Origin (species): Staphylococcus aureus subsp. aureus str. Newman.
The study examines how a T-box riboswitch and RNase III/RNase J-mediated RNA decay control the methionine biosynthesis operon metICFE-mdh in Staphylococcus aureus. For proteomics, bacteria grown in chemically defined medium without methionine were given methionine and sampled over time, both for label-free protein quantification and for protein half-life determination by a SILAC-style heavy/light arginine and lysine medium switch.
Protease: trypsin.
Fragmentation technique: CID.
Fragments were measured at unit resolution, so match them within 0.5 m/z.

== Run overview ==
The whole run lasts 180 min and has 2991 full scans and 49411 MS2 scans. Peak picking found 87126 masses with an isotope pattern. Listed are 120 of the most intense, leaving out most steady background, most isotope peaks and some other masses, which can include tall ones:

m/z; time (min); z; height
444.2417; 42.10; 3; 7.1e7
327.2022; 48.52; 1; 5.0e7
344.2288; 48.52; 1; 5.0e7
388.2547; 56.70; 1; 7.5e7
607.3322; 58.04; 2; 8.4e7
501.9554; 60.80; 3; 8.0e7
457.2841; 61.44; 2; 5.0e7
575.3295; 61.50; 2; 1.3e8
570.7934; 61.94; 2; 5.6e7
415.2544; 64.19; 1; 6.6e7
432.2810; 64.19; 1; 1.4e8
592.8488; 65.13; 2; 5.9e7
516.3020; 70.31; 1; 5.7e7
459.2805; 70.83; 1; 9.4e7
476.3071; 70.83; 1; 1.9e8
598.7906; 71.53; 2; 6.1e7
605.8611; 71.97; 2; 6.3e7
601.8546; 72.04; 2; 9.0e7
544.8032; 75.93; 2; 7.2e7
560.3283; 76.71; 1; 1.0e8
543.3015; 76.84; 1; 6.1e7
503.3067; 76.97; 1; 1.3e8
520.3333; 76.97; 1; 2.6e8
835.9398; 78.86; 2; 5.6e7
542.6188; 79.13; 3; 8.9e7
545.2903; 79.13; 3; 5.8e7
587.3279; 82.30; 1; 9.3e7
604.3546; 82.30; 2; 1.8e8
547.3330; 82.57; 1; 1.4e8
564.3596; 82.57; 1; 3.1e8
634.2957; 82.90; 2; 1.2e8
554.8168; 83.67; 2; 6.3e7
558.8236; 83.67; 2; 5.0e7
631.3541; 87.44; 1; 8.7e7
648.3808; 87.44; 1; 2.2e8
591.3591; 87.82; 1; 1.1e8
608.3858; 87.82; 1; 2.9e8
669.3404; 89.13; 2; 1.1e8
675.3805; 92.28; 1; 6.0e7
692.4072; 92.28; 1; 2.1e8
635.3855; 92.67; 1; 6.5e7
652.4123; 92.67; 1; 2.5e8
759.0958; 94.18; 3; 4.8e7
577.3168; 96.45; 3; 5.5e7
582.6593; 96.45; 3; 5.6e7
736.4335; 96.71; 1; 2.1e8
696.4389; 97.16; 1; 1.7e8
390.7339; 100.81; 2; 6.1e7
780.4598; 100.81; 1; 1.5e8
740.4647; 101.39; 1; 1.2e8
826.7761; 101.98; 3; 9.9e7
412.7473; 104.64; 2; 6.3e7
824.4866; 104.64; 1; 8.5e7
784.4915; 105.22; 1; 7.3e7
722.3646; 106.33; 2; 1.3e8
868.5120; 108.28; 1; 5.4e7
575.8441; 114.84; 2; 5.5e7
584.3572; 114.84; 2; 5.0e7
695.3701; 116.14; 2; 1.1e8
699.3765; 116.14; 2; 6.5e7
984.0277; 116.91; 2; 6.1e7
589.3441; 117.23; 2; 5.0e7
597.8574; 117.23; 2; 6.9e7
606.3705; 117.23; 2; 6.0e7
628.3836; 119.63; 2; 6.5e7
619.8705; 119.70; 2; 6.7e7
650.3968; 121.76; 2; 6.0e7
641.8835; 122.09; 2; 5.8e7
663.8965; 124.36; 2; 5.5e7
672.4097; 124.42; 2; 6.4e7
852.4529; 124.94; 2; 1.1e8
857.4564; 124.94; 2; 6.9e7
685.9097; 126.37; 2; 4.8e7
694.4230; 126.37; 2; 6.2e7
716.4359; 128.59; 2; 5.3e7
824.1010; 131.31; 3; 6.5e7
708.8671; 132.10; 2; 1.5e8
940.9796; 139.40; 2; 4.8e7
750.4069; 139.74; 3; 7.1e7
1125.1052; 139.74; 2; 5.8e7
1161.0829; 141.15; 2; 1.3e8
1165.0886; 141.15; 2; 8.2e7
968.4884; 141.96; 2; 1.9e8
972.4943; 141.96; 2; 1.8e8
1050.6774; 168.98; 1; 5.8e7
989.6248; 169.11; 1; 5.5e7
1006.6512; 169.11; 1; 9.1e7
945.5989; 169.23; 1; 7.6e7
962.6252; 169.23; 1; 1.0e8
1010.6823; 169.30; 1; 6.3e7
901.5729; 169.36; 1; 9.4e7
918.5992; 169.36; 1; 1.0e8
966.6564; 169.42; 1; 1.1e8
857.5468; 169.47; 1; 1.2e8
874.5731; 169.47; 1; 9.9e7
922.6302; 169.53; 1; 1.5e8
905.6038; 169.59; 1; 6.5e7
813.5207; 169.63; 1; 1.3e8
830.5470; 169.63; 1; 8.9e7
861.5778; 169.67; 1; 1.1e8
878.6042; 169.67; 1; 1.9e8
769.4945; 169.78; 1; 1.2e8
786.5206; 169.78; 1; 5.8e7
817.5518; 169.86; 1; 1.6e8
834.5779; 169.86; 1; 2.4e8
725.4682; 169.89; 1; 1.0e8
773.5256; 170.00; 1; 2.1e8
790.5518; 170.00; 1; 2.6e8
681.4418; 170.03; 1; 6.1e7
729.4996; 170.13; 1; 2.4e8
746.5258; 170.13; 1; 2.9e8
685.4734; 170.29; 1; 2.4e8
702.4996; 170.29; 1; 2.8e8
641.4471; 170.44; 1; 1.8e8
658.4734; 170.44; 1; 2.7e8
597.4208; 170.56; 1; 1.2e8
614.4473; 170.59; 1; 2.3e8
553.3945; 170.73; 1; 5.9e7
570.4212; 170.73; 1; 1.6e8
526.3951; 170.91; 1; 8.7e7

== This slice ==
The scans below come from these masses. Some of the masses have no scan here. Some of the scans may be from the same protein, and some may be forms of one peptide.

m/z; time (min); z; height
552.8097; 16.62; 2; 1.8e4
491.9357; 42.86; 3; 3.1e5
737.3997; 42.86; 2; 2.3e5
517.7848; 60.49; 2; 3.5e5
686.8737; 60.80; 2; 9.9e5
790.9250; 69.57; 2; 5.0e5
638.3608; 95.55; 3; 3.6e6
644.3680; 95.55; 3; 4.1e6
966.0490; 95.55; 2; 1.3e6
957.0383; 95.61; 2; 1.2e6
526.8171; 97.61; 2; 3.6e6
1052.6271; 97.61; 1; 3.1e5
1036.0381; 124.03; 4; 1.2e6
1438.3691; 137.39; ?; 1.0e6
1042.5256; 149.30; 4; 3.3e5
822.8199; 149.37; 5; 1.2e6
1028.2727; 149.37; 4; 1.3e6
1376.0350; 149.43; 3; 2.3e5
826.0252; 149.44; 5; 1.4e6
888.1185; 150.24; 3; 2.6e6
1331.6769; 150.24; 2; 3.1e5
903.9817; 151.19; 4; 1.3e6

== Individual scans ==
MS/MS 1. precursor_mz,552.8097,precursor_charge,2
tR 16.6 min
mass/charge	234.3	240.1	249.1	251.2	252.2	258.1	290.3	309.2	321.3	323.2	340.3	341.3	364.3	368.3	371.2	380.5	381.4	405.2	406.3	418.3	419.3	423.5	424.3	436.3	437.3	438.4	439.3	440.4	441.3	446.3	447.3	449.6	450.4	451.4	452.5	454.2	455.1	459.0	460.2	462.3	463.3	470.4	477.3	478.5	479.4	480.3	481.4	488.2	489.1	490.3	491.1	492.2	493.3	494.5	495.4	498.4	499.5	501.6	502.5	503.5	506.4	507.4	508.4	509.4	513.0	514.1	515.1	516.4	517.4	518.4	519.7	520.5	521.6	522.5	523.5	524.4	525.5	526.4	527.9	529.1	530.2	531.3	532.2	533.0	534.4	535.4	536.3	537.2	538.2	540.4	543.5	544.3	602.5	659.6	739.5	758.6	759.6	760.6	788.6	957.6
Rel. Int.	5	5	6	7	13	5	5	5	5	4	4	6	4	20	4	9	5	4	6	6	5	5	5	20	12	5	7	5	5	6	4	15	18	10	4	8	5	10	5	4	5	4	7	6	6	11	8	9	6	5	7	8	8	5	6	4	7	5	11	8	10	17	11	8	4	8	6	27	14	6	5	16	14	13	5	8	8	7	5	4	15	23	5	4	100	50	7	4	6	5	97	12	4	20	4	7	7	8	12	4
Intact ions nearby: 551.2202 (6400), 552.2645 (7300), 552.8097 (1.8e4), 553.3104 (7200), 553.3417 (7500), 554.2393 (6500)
Proposed peptide: TSQEGAPLK[Label:13C(6)15N(2)]R[Label:13C(6)15N(4)], very strong
Fragment ions:
321.3  y2
418.3  a4
446.3  b4
459.0  y8^2
502.5  y9^2
531.3  y4
532.2  y4 13C
543.5  precursor-H2O^2
602.5  y5
659.6  y6
788.6  y7

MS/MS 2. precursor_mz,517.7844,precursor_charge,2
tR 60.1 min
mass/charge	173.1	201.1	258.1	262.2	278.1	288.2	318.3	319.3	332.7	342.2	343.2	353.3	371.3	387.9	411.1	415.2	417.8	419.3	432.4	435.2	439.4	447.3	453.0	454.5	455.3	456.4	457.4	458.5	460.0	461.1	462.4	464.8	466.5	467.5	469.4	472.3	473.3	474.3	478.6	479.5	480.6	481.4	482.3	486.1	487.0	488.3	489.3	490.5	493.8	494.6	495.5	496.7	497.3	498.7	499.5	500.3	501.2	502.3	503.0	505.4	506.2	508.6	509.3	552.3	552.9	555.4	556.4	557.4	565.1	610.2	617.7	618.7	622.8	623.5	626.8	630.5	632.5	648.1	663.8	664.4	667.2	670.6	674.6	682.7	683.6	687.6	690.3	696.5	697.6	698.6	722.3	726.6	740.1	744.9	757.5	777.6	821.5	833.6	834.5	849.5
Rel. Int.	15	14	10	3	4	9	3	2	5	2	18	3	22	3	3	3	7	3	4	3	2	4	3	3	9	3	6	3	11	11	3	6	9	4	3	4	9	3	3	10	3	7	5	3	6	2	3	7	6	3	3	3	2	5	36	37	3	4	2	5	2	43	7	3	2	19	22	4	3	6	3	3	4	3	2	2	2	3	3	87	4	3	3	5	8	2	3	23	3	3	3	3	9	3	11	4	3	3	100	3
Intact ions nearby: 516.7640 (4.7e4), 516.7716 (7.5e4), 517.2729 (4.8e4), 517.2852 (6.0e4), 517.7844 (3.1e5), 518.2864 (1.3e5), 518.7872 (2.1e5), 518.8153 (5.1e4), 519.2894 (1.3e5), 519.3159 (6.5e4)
Proposed peptide: TVGIFPTGSR, strong
Fragment ions:
173.1  a2
201.1  b2
258.1  b3
262.2  y2
343.2  a4
353.3  b4-H2O
371.3  b4
500.3  b5-H2O or y5-NH3
508.6  precursor-H2O^2
664.4  y6
777.6  y7
834.5  y8

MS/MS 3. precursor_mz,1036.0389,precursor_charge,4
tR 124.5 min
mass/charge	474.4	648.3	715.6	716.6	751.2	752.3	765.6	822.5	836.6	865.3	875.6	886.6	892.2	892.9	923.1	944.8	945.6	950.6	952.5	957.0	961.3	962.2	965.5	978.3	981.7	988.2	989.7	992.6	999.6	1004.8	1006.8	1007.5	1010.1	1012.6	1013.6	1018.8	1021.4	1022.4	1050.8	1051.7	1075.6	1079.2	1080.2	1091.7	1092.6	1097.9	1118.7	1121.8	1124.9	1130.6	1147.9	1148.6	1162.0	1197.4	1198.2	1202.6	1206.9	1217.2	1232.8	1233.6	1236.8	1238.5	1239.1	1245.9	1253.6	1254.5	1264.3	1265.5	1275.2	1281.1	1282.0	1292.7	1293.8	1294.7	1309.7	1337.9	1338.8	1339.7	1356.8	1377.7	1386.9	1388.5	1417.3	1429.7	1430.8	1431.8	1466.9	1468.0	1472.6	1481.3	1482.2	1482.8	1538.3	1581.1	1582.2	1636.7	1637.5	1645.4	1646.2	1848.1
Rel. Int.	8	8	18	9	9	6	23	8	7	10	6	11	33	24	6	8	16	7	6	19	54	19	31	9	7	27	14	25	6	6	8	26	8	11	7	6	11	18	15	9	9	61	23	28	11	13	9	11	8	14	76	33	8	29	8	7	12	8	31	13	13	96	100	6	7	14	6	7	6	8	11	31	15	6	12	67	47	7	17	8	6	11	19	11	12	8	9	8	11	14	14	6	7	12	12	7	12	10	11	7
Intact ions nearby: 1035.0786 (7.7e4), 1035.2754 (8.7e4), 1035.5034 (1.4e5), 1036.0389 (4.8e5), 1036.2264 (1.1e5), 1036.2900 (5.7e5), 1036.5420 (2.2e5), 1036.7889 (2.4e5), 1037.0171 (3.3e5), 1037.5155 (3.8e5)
Proposed peptide: DAIKPNLVQSIEGTPALVHGGPFANIAHGC[Carbamidomethyl]NSILATETAR with an M+1 precursor, strong
Fragment ions:
648.3  y6
765.6  y22^3
892.2  y26^3
961.3  y9
962.2  y9 13C
988.2  y29^3
992.6  b19^2
1021.4  b20^2
1050.8  y20^2
1075.6  y10
1079.2  y21^2
1097.9  b22^2
1147.9  y22^2
1197.4  y23^2
1198.2  b24-H2O^2
1238.5  y36^3
1253.6  y24^2
1264.3  b25^2
1265.5  b37^3
1292.7  y12
1293.8  y12 13C
1337.9  y26^2
1388.5  y27^2
1429.7  y13
1430.8  y13 13C
1466.9  b14
1468.0  b14 13C
1481.3  y29^2
1482.8  y14-H2O
1645.4  y32^2
1848.1  y36-H2O^2

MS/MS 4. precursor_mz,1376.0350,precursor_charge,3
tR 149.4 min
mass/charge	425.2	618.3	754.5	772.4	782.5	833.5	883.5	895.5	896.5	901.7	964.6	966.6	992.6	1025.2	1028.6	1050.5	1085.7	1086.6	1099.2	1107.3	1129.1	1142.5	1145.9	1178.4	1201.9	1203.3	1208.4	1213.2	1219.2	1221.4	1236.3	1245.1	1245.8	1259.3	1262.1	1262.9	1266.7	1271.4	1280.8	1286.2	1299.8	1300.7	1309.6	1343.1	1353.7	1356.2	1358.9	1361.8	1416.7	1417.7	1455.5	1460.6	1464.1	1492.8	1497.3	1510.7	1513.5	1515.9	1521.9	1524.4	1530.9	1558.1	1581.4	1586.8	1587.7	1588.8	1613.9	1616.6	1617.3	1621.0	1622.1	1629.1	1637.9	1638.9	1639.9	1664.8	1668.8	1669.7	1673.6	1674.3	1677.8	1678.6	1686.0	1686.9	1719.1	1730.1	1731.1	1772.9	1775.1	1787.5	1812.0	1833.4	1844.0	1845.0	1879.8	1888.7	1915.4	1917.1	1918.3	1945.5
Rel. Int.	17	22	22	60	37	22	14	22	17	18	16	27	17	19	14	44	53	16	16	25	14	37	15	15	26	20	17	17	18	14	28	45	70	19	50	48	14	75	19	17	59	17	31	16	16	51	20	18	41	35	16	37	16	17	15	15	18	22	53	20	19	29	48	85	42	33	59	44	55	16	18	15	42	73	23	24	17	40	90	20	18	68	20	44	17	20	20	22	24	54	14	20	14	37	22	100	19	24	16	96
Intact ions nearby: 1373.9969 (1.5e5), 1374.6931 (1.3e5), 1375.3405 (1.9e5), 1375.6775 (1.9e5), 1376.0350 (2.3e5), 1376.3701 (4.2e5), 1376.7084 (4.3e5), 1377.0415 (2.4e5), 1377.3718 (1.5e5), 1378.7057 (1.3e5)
Proposed peptide: THLSDLDIANQSTLQPIK[Label:13C(6)15N(2)]DIAASVGISEDALEPYGHYK[Label:13C(6)15N(2)], very strong
Fragment ions:
772.4  y6
782.5  b7
883.5  y7-H2O
895.5  b8
901.7  y7
966.6  b9
992.6  b18^2
1050.5  b19^2
1085.7  y9
1086.6  y9 13C
1142.5  b21^2
1221.4  b23^2
1236.3  y23-H2O^2
1245.1  y23^2
1259.3  y35^3
1309.6  y24^2
1416.7  y12
1417.7  y12 13C
1464.1  b28^2
1492.8  b14-NH3
1586.8  y14
1587.7  y14 13C
1616.6  y30^2
1637.9  b15
1668.8  y15-NH3 or b32-H2O^2
1677.8  b32^2
1686.0  y15
1772.9  y16
1844.0  y17

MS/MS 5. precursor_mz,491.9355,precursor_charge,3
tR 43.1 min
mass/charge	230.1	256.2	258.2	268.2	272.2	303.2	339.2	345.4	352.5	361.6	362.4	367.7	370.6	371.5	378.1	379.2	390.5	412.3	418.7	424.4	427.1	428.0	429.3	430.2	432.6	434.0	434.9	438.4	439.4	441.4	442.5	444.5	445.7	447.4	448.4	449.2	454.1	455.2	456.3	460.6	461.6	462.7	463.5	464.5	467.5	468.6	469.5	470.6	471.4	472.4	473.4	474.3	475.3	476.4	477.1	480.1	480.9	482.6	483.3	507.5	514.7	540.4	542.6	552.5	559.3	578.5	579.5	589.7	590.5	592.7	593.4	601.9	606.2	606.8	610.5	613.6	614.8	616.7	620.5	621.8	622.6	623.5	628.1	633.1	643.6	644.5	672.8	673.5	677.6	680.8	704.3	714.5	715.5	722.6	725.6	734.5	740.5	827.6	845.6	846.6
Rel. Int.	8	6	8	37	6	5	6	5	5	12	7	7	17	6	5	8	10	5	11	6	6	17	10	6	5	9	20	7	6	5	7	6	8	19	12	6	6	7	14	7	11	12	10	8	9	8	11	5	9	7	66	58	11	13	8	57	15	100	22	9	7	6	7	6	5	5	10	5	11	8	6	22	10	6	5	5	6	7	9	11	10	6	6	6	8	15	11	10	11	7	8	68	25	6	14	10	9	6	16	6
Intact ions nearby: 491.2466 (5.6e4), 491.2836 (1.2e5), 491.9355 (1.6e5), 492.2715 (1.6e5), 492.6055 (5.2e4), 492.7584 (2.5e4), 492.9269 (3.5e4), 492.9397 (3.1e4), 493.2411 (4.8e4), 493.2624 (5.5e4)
Proposed peptide: HVNVGLGGPTNGVPR, strong
Fragment ions:
272.2  y2
370.6  y7^2
428.0  y9^2 or y4
601.9  b13^2
620.5  b6
677.6  b7
734.5  b8
740.5  y7

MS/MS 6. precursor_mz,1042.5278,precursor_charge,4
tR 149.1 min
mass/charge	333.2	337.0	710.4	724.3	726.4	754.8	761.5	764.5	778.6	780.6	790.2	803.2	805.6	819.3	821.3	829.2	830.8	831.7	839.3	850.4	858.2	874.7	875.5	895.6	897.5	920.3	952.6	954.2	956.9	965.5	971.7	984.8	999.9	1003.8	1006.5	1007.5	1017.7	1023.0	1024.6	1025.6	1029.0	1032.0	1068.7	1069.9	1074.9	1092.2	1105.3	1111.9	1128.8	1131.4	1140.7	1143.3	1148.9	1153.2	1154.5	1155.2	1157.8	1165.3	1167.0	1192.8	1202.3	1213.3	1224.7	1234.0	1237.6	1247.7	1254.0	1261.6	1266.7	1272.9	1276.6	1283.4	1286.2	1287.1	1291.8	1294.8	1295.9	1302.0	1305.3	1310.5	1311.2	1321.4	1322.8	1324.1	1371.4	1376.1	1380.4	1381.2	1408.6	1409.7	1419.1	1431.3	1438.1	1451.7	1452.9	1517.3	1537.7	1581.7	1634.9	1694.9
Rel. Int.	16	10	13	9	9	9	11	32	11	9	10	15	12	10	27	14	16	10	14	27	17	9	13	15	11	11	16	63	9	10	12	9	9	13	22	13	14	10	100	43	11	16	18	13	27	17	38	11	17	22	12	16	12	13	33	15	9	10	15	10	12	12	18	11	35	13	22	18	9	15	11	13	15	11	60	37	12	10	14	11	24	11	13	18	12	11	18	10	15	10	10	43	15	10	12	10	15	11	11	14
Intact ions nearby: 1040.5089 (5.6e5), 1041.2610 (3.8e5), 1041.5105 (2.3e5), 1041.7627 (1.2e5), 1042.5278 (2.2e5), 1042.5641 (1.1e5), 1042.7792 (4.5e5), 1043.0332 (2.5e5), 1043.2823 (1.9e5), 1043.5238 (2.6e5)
Proposed peptide: [Carbamidomethyl]-THLSDLDIANQSTLQPIKDIAASVGISEDALEPYGHYK, moderate
Fragment ions:
724.3  b6
761.5  y13^2
764.5  y6
821.3  b7-H2O
839.3  b7
952.6  b8
954.2  y18^2
1006.5  y8
1007.5  y8 13C
1074.9  b19^2
1131.4  b20^2
1202.3  b22^2
1237.6  y23^2
1321.4  y11
1380.4  b26^2
1408.6  y12
1409.7  y12 13C
1451.7  y27^2
1581.7  b30^2
1694.9  b15

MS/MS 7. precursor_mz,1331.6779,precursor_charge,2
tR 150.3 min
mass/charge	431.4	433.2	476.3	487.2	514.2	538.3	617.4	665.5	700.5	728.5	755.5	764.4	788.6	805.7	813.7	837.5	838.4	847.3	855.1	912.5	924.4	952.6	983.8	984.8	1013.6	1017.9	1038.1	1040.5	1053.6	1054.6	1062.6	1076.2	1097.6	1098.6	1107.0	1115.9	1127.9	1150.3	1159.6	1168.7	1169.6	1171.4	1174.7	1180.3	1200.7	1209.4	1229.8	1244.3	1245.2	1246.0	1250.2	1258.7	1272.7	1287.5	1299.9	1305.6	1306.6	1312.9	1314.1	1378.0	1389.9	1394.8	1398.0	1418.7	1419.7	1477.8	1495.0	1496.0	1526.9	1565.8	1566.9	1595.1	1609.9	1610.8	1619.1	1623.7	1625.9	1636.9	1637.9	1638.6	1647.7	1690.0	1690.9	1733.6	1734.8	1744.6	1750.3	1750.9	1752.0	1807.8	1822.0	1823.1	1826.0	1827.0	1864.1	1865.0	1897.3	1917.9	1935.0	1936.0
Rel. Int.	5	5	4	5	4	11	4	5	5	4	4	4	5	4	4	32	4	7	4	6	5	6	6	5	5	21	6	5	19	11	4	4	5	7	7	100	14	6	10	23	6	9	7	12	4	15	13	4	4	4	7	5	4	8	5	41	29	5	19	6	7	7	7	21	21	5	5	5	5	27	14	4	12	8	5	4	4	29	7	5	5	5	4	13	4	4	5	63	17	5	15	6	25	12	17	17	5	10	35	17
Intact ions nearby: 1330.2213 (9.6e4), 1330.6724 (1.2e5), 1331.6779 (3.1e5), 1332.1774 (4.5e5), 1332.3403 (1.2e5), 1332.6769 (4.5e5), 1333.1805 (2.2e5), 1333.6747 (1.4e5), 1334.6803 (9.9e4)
Proposed peptide: FGVEPVVAINAFIHDTDAEVEYVK, very strong
Fragment ions:
433.2  b4
538.3  y4
700.5  a7
728.5  b7
837.5  y7
838.4  y7 13C
912.5  b9
952.6  y8
1017.9  y18^2
1053.6  y9
1054.6  y9 13C
1097.6  b11
1115.9  y20^2
1168.7  y10
1169.6  y10 13C
1180.3  y21^2
1209.4  b22^2
1229.8  y22^2
1305.6  y11
1306.6  y11 13C
1418.7  y12
1419.7  y12 13C
1477.8  b14-NH3
1495.0  b14
1496.0  b14 13C
1565.8  y13
1566.9  y13 13C
1609.9  b15
1610.8  b15 13C
1636.9  y14
1637.9  y14 13C
1750.9  y15
1752.0  y15 13C
1826.0  b17
1827.0  b17 13C
1864.1  y16
1865.0  y16 13C
1935.0  y17
1936.0  y17 13C

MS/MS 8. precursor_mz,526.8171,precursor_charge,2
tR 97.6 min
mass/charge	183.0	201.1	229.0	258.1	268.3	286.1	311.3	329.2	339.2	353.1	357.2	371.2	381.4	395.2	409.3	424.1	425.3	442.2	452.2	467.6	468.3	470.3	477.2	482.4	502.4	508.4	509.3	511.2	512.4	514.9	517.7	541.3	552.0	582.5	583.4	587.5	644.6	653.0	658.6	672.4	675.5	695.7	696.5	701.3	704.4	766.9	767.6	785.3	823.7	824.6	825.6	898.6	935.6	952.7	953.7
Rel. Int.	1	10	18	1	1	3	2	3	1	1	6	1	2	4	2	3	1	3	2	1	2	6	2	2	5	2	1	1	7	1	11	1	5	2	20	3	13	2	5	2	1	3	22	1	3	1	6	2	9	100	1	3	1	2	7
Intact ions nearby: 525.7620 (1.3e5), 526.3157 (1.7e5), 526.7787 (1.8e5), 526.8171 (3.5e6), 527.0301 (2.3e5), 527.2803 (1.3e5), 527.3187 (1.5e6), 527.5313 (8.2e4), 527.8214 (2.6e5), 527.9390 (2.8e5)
Proposed peptide: VEGALAMILK[Label:13C(6)15N(2)], very strong
Fragment ions:
201.1  a2
229.0  b2
286.1  b3
329.2  a4
357.2  b4
381.4  y3
442.2  a5
470.3  b5
512.4  y4
517.7  precursor-H2O^2
583.4  y5
672.4  b7
696.5  y6
785.3  b8
824.6  y8
825.6  y8 13C
898.6  b9
953.7  y9

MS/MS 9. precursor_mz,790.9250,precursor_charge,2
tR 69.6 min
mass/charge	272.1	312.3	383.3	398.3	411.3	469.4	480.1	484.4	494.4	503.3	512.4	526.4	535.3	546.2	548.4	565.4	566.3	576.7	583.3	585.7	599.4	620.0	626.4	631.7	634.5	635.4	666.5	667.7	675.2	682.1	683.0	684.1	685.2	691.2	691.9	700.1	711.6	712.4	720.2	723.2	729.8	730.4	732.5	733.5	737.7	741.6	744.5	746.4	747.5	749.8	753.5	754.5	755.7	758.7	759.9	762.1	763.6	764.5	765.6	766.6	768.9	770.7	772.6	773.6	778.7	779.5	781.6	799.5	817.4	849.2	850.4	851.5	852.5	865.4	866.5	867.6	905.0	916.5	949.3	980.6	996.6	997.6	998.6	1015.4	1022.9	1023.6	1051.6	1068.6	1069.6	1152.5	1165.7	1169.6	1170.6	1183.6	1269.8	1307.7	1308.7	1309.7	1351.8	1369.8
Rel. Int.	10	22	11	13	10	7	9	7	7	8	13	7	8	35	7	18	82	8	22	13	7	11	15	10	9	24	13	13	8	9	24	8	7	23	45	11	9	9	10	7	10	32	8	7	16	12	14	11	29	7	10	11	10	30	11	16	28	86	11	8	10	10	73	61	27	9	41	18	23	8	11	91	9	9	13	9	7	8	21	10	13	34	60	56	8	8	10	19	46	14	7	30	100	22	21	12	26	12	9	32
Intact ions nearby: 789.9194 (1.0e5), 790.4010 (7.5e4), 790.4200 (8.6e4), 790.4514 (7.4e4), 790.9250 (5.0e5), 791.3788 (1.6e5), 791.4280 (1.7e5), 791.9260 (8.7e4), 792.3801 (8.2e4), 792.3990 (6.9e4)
Proposed peptide: VVLVTAM[Oxidation]SPTPAGEGK[Label:13C(6)15N(2)], very strong
Fragment ions:
312.3  b3
398.3  y4
411.3  b4
469.4  y5
484.4  a5
494.4  b5-H2O
512.4  b5
526.4  y11-H2O^2
535.3  y11^2
548.4  y6-H2O
565.4  b6-H2O
566.3  y6
576.7  y12-H2O^2
583.3  b6
635.4  y13^2
691.9  y14^2
712.4  b7-H2O
730.4  b7
732.5  y15-H2O^2
741.6  y15^2
764.5  y8
765.6  y8 13C
781.6  precursor-H2O^2
799.5  b8-H2O
817.4  b8
851.5  y9
852.5  y9 13C
997.6  b10-H2O
998.6  y10
1069.6  y11
1165.7  b12-H2O
1170.6  y12
1183.6  b12
1269.8  y13
1369.8  b14

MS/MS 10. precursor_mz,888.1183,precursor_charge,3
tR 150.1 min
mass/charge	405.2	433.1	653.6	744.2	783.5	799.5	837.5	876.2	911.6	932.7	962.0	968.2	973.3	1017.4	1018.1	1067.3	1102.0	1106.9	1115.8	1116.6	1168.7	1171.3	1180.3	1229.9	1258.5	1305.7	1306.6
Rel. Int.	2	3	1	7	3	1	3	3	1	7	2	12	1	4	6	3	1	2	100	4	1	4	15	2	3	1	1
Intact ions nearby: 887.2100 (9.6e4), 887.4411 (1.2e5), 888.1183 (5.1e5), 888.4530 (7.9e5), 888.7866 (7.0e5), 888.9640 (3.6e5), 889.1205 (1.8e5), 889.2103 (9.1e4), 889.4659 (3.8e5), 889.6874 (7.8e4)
The same neutral mass as scan 7, in a different charge state and at about the same time. Shared peaks include that scan's b4, y7, y11, y18^2, y20^2, y21^2 and y22^2.
Proposed peptide: FGVEPVVAINAFIHDTDAEVEYVK, very strong
Fragment ions:
433.1  b4
744.2  y20^3
783.5  y13^2
799.5  b8
837.5  y7
876.2  y15^2
932.7  y16^2
968.2  y17^2
1017.4  y18^2
1067.3  y19^2
1115.8  y20^2
1171.3  y21-H2O^2
1180.3  y21^2
1229.9  y22^2
1305.7  y11
1306.6  y11 13C

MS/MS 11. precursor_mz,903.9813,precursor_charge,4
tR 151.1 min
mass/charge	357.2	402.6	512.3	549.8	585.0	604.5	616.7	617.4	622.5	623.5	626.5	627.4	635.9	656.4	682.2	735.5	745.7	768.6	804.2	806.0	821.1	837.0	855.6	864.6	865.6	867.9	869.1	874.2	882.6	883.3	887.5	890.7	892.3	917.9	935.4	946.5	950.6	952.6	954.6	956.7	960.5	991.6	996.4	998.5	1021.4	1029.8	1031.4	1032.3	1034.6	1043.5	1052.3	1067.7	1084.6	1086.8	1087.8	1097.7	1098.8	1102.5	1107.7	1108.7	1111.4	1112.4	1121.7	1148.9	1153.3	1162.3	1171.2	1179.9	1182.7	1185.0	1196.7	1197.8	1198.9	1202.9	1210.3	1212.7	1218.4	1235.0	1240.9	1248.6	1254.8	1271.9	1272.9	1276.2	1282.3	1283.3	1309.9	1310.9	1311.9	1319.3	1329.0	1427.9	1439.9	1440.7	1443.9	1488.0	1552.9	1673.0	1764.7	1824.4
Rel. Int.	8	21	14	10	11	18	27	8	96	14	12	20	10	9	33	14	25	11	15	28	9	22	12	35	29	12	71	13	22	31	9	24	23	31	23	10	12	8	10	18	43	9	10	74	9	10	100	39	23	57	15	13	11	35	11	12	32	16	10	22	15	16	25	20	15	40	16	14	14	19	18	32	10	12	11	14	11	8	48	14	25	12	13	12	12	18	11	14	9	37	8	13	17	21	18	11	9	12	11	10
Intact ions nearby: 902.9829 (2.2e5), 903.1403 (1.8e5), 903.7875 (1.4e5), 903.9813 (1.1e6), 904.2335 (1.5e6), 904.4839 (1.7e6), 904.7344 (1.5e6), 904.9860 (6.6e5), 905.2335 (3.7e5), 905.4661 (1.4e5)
Proposed peptide: GGVDLANEVLEVIDQPNSFK[Label:13C(6)15N(2)]PLYELELPLEQK[Label:13C(6)15N(2)], strong
Fragment ions:
622.5  y5
623.5  y5 13C
627.4  b7
735.5  y6
864.6  y7
882.6  b17^2 or y22^3
996.4  y25^3
1031.4  y17^2
1067.7  b20^2
1097.7  b11
1196.7  b12
1309.9  b24-H2O^2 or b13
1439.9  b26^2
1552.9  b15

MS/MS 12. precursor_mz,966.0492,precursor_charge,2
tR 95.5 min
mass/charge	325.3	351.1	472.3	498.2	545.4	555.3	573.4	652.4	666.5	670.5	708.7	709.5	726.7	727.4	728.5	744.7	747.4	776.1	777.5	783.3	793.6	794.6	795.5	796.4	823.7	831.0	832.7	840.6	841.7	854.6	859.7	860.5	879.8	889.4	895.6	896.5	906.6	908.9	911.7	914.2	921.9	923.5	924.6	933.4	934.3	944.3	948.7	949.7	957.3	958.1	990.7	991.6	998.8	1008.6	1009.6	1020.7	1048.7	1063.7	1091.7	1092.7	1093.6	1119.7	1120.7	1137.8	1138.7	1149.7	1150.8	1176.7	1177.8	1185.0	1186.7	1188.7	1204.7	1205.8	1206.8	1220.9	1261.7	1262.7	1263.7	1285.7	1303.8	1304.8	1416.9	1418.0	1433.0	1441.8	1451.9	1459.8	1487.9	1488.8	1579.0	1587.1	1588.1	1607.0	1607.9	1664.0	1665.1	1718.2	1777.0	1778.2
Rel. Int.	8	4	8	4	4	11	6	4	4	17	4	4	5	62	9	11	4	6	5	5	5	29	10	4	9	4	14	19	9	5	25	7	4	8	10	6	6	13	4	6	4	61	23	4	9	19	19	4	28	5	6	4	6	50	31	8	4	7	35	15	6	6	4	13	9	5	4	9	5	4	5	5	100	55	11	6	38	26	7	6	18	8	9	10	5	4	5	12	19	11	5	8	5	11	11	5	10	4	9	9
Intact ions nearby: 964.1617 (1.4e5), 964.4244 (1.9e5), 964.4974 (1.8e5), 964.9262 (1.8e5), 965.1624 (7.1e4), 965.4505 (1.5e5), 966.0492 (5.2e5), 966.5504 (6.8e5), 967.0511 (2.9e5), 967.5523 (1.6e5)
Proposed peptide: NVMVALR[Label:13C(6)15N(4)]EPALGPTFGIK[Label:13C(6)15N(2)], very strong
Fragment ions:
325.3  y3
472.3  y4
498.2  b5-NH3
555.3  y5-H2O
573.4  y5
670.5  y6
727.4  y7
728.5  y7 13C
744.7  y14^2
777.5  b7-NH3
794.6  b7
795.5  b7 13C
832.7  b16^2
840.6  y8
841.7  y8 13C
859.7  y16^2
895.6  a8
906.6  b8-NH3
911.7  y9
923.5  b8
924.6  b8 13C
957.3  precursor-H2O^2
990.7  y10-H2O
1008.6  y10
1009.6  y10 13C
1020.7  b9
1063.7  a10
1091.7  b10
1092.7  b10 13C
1119.7  y11-H2O
1137.8  y11
1138.7  y11 13C
1176.7  a11
1186.7  b11-H2O
1204.7  b11
1205.8  b11 13C
1261.7  b12
1262.7  b12 13C
1285.7  y12-H2O
1303.8  y12
1304.8  y12 13C
1416.9  y13
1441.8  b14-H2O
1459.8  b14
1487.9  y14
1488.8  y14 13C
1587.1  y15
1588.1  y15 13C
1607.0  b15
1607.9  b15 13C
1664.0  b16
1777.0  b17

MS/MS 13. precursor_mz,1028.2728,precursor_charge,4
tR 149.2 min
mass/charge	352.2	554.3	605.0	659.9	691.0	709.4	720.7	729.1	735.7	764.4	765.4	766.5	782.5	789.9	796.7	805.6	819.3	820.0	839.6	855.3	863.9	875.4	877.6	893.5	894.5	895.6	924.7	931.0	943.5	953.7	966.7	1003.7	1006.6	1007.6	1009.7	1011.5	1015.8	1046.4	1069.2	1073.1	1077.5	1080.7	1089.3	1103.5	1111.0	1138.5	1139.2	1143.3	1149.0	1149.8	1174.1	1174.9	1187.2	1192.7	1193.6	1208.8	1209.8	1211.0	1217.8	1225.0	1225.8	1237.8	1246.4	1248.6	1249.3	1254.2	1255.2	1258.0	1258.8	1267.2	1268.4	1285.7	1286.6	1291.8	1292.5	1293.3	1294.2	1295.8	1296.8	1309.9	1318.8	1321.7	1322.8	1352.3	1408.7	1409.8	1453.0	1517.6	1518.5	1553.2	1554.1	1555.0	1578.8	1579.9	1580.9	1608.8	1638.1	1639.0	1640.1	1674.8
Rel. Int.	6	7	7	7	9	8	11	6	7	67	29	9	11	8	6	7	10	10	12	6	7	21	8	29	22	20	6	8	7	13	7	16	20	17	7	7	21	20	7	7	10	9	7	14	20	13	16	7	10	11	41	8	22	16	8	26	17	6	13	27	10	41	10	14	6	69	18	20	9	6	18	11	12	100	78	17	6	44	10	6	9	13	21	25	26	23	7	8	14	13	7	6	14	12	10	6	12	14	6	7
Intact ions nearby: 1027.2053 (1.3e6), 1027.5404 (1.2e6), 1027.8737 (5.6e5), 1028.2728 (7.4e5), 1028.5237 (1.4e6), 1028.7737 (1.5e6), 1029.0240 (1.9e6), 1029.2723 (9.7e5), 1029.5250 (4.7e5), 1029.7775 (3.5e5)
Compared with scan 4, the neutral mass is about 16.02 Da lighter. The peaks in common include that scan's b7, b9 and b15.
Proposed peptide: THLSDLDIANQSTLQPIKDIAASVGISEDALEPYGHYK, very strong
Fragment ions:
352.2  b3
554.3  b5
605.0  b11^2
764.4  y6
765.4  y6 13C
782.5  b7
875.4  y7-H2O
893.5  y7
966.7  b9
1006.6  y8
1046.4  b19^2
1077.5  y9
1080.7  b10
1138.5  b21^2
1149.0  y32^3 or b33^3
1174.1  b22^2
1192.7  y10
1193.6  y10 13C
1225.0  y34^3
1291.8  y36^3
1292.5  y24-H2O^2
1321.7  y11
1408.7  y12
1409.8  y12 13C
1517.6  b29^2
1553.2  b30^2
1578.8  y14
1579.9  y14 13C
1638.1  b15
1639.0  b15 13C

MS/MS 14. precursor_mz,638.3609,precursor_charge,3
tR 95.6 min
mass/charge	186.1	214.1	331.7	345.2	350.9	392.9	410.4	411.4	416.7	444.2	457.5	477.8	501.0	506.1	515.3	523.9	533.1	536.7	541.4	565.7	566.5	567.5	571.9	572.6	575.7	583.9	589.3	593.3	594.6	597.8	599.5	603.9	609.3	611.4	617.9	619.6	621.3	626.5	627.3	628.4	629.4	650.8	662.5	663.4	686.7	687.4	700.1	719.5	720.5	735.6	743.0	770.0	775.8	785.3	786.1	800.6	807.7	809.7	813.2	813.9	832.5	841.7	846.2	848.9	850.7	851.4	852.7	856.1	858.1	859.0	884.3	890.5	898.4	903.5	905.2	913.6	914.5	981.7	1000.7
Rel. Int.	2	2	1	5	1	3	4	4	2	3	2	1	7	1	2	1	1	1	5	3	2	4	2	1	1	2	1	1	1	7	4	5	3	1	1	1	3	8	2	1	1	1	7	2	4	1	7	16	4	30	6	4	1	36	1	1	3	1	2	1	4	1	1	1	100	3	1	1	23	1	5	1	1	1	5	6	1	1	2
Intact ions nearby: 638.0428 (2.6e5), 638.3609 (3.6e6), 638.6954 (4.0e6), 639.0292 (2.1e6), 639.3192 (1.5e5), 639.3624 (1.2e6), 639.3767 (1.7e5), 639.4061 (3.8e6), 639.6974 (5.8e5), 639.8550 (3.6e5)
Proposed peptide: NVMVALREPALGPTFGIK, very strong
Fragment ions:
186.1  a2
345.2  b3
392.9  b7^2
444.2  b4
457.5  b8^2
501.0  y10^2
541.4  b10^2
597.8  b11^2
626.5  b12^2
662.5  y6
663.4  y6 13C
700.1  y13^2
719.5  y7
720.5  y7 13C
735.6  y14^2
785.3  y15^2
832.5  y8
850.7  y16^2
913.6  b8
914.5  b8 13C
1000.7  y10

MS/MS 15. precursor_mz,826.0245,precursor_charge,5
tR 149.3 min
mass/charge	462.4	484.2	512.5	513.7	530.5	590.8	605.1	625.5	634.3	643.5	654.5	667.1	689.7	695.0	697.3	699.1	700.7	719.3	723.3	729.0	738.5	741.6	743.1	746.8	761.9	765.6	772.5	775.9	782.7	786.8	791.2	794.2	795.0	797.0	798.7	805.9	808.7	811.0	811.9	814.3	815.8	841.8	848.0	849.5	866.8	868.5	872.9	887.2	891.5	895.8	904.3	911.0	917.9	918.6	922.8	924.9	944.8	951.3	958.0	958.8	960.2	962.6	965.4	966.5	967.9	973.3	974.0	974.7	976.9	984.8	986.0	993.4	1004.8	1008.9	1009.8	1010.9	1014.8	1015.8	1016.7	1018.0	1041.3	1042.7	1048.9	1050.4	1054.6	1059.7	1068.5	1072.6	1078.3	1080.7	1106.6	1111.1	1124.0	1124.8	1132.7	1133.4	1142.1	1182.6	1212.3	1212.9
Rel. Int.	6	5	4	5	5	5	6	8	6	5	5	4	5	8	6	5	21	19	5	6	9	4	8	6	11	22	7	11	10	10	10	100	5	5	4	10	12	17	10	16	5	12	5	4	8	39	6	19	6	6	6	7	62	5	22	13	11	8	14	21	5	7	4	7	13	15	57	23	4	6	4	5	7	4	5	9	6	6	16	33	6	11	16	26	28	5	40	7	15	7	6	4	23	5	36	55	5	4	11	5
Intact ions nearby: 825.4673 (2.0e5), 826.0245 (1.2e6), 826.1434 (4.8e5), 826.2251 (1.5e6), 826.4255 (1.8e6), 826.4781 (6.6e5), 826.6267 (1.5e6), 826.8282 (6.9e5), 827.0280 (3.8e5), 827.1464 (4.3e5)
Same neutral mass as scan 4, in a different charge state and at about the same time. Shared peaks include that scan's b9, b19^2 and y6.
Proposed peptide: THLSDLDIANQSTLQPIK[Label:13C(6)15N(2)]DIAASVGISEDALEPYGHYK[Label:13C(6)15N(2)], very strong
Fragment ions:
700.7  b19^3
761.9  b21^3
765.6  y13^2
772.5  y6
794.2  y14^2
866.8  b25^3
944.8  y26^3
958.0  y18^2
966.5  b9
1050.4  b19^2
1068.5  y9-NH3
1133.4  b21-H2O^2
1212.3  b23-H2O^2

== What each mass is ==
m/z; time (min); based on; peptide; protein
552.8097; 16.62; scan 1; TSQEGAPLK[Label:13C(6)15N(2)]R[Label:13C(6)15N(4)]; plsC
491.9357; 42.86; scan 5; HVNVGLGGPTNGVPR; fhs
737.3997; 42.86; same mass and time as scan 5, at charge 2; HVNVGLGGPTNGVPR; fhs
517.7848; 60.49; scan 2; TVGIFPTGSR; plsC
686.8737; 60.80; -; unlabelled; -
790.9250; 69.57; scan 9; VVLVTAM[Oxidation]SPTPAGEGK[Label:13C(6)15N(2)]; fhs
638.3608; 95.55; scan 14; NVMVALREPALGPTFGIK; fhs
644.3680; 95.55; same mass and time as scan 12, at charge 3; NVMVALR[Label:13C(6)15N(4)]EPALGPTFGIK[Label:13C(6)15N(2)]; fhs
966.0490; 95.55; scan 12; NVMVALR[Label:13C(6)15N(4)]EPALGPTFGIK[Label:13C(6)15N(2)]; fhs
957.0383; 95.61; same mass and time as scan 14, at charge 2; NVMVALREPALGPTFGIK; fhs
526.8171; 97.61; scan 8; VEGALAMILK[Label:13C(6)15N(2)]; fhs
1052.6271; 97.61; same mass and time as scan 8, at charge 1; VEGALAMILK[Label:13C(6)15N(2)]; fhs
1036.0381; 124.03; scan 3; DAIKPNLVQSIEGTPALVHGGPFANIAHGC[Carbamidomethyl]NSILATETAR with an M+1 precursor; fhs
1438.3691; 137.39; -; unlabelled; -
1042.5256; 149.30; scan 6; [Carbamidomethyl]-THLSDLDIANQSTLQPIKDIAASVGISEDALEPYGHYK (uncertain); fhs, if the peptide is right
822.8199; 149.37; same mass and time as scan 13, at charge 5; THLSDLDIANQSTLQPIKDIAASVGISEDALEPYGHYK; fhs
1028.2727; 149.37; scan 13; THLSDLDIANQSTLQPIKDIAASVGISEDALEPYGHYK; fhs
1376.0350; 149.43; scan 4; THLSDLDIANQSTLQPIK[Label:13C(6)15N(2)]DIAASVGISEDALEPYGHYK[Label:13C(6)15N(2)]; fhs
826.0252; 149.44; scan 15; THLSDLDIANQSTLQPIK[Label:13C(6)15N(2)]DIAASVGISEDALEPYGHYK[Label:13C(6)15N(2)]; fhs
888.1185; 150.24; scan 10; FGVEPVVAINAFIHDTDAEVEYVK; fhs
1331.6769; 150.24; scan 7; FGVEPVVAINAFIHDTDAEVEYVK; fhs
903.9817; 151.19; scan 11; GGVDLANEVLEVIDQPNSFK[Label:13C(6)15N(2)]PLYELELPLEQK[Label:13C(6)15N(2)]; fhs

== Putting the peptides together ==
- Scans 1 and 2: 2 peptides of 1-acyl-sn-glycerol-3-phosphate acyltransferase (plsC, A0A0H3K8S4). These scans cover residues 106-125 of its 205 residues.
- Scans 3, 4, 5, 7, 8, 9, 10, 11, 12, 13, 14 and 15: 8 peptides of Formate--tetrahydrofolate ligase (fhs, A6QHR5). These scans cover residues 2-39, 56-71, 88-105, 176-190, 240-289, 370-393 and 415-446 of its 555 residues. Scan 6 may belong here too.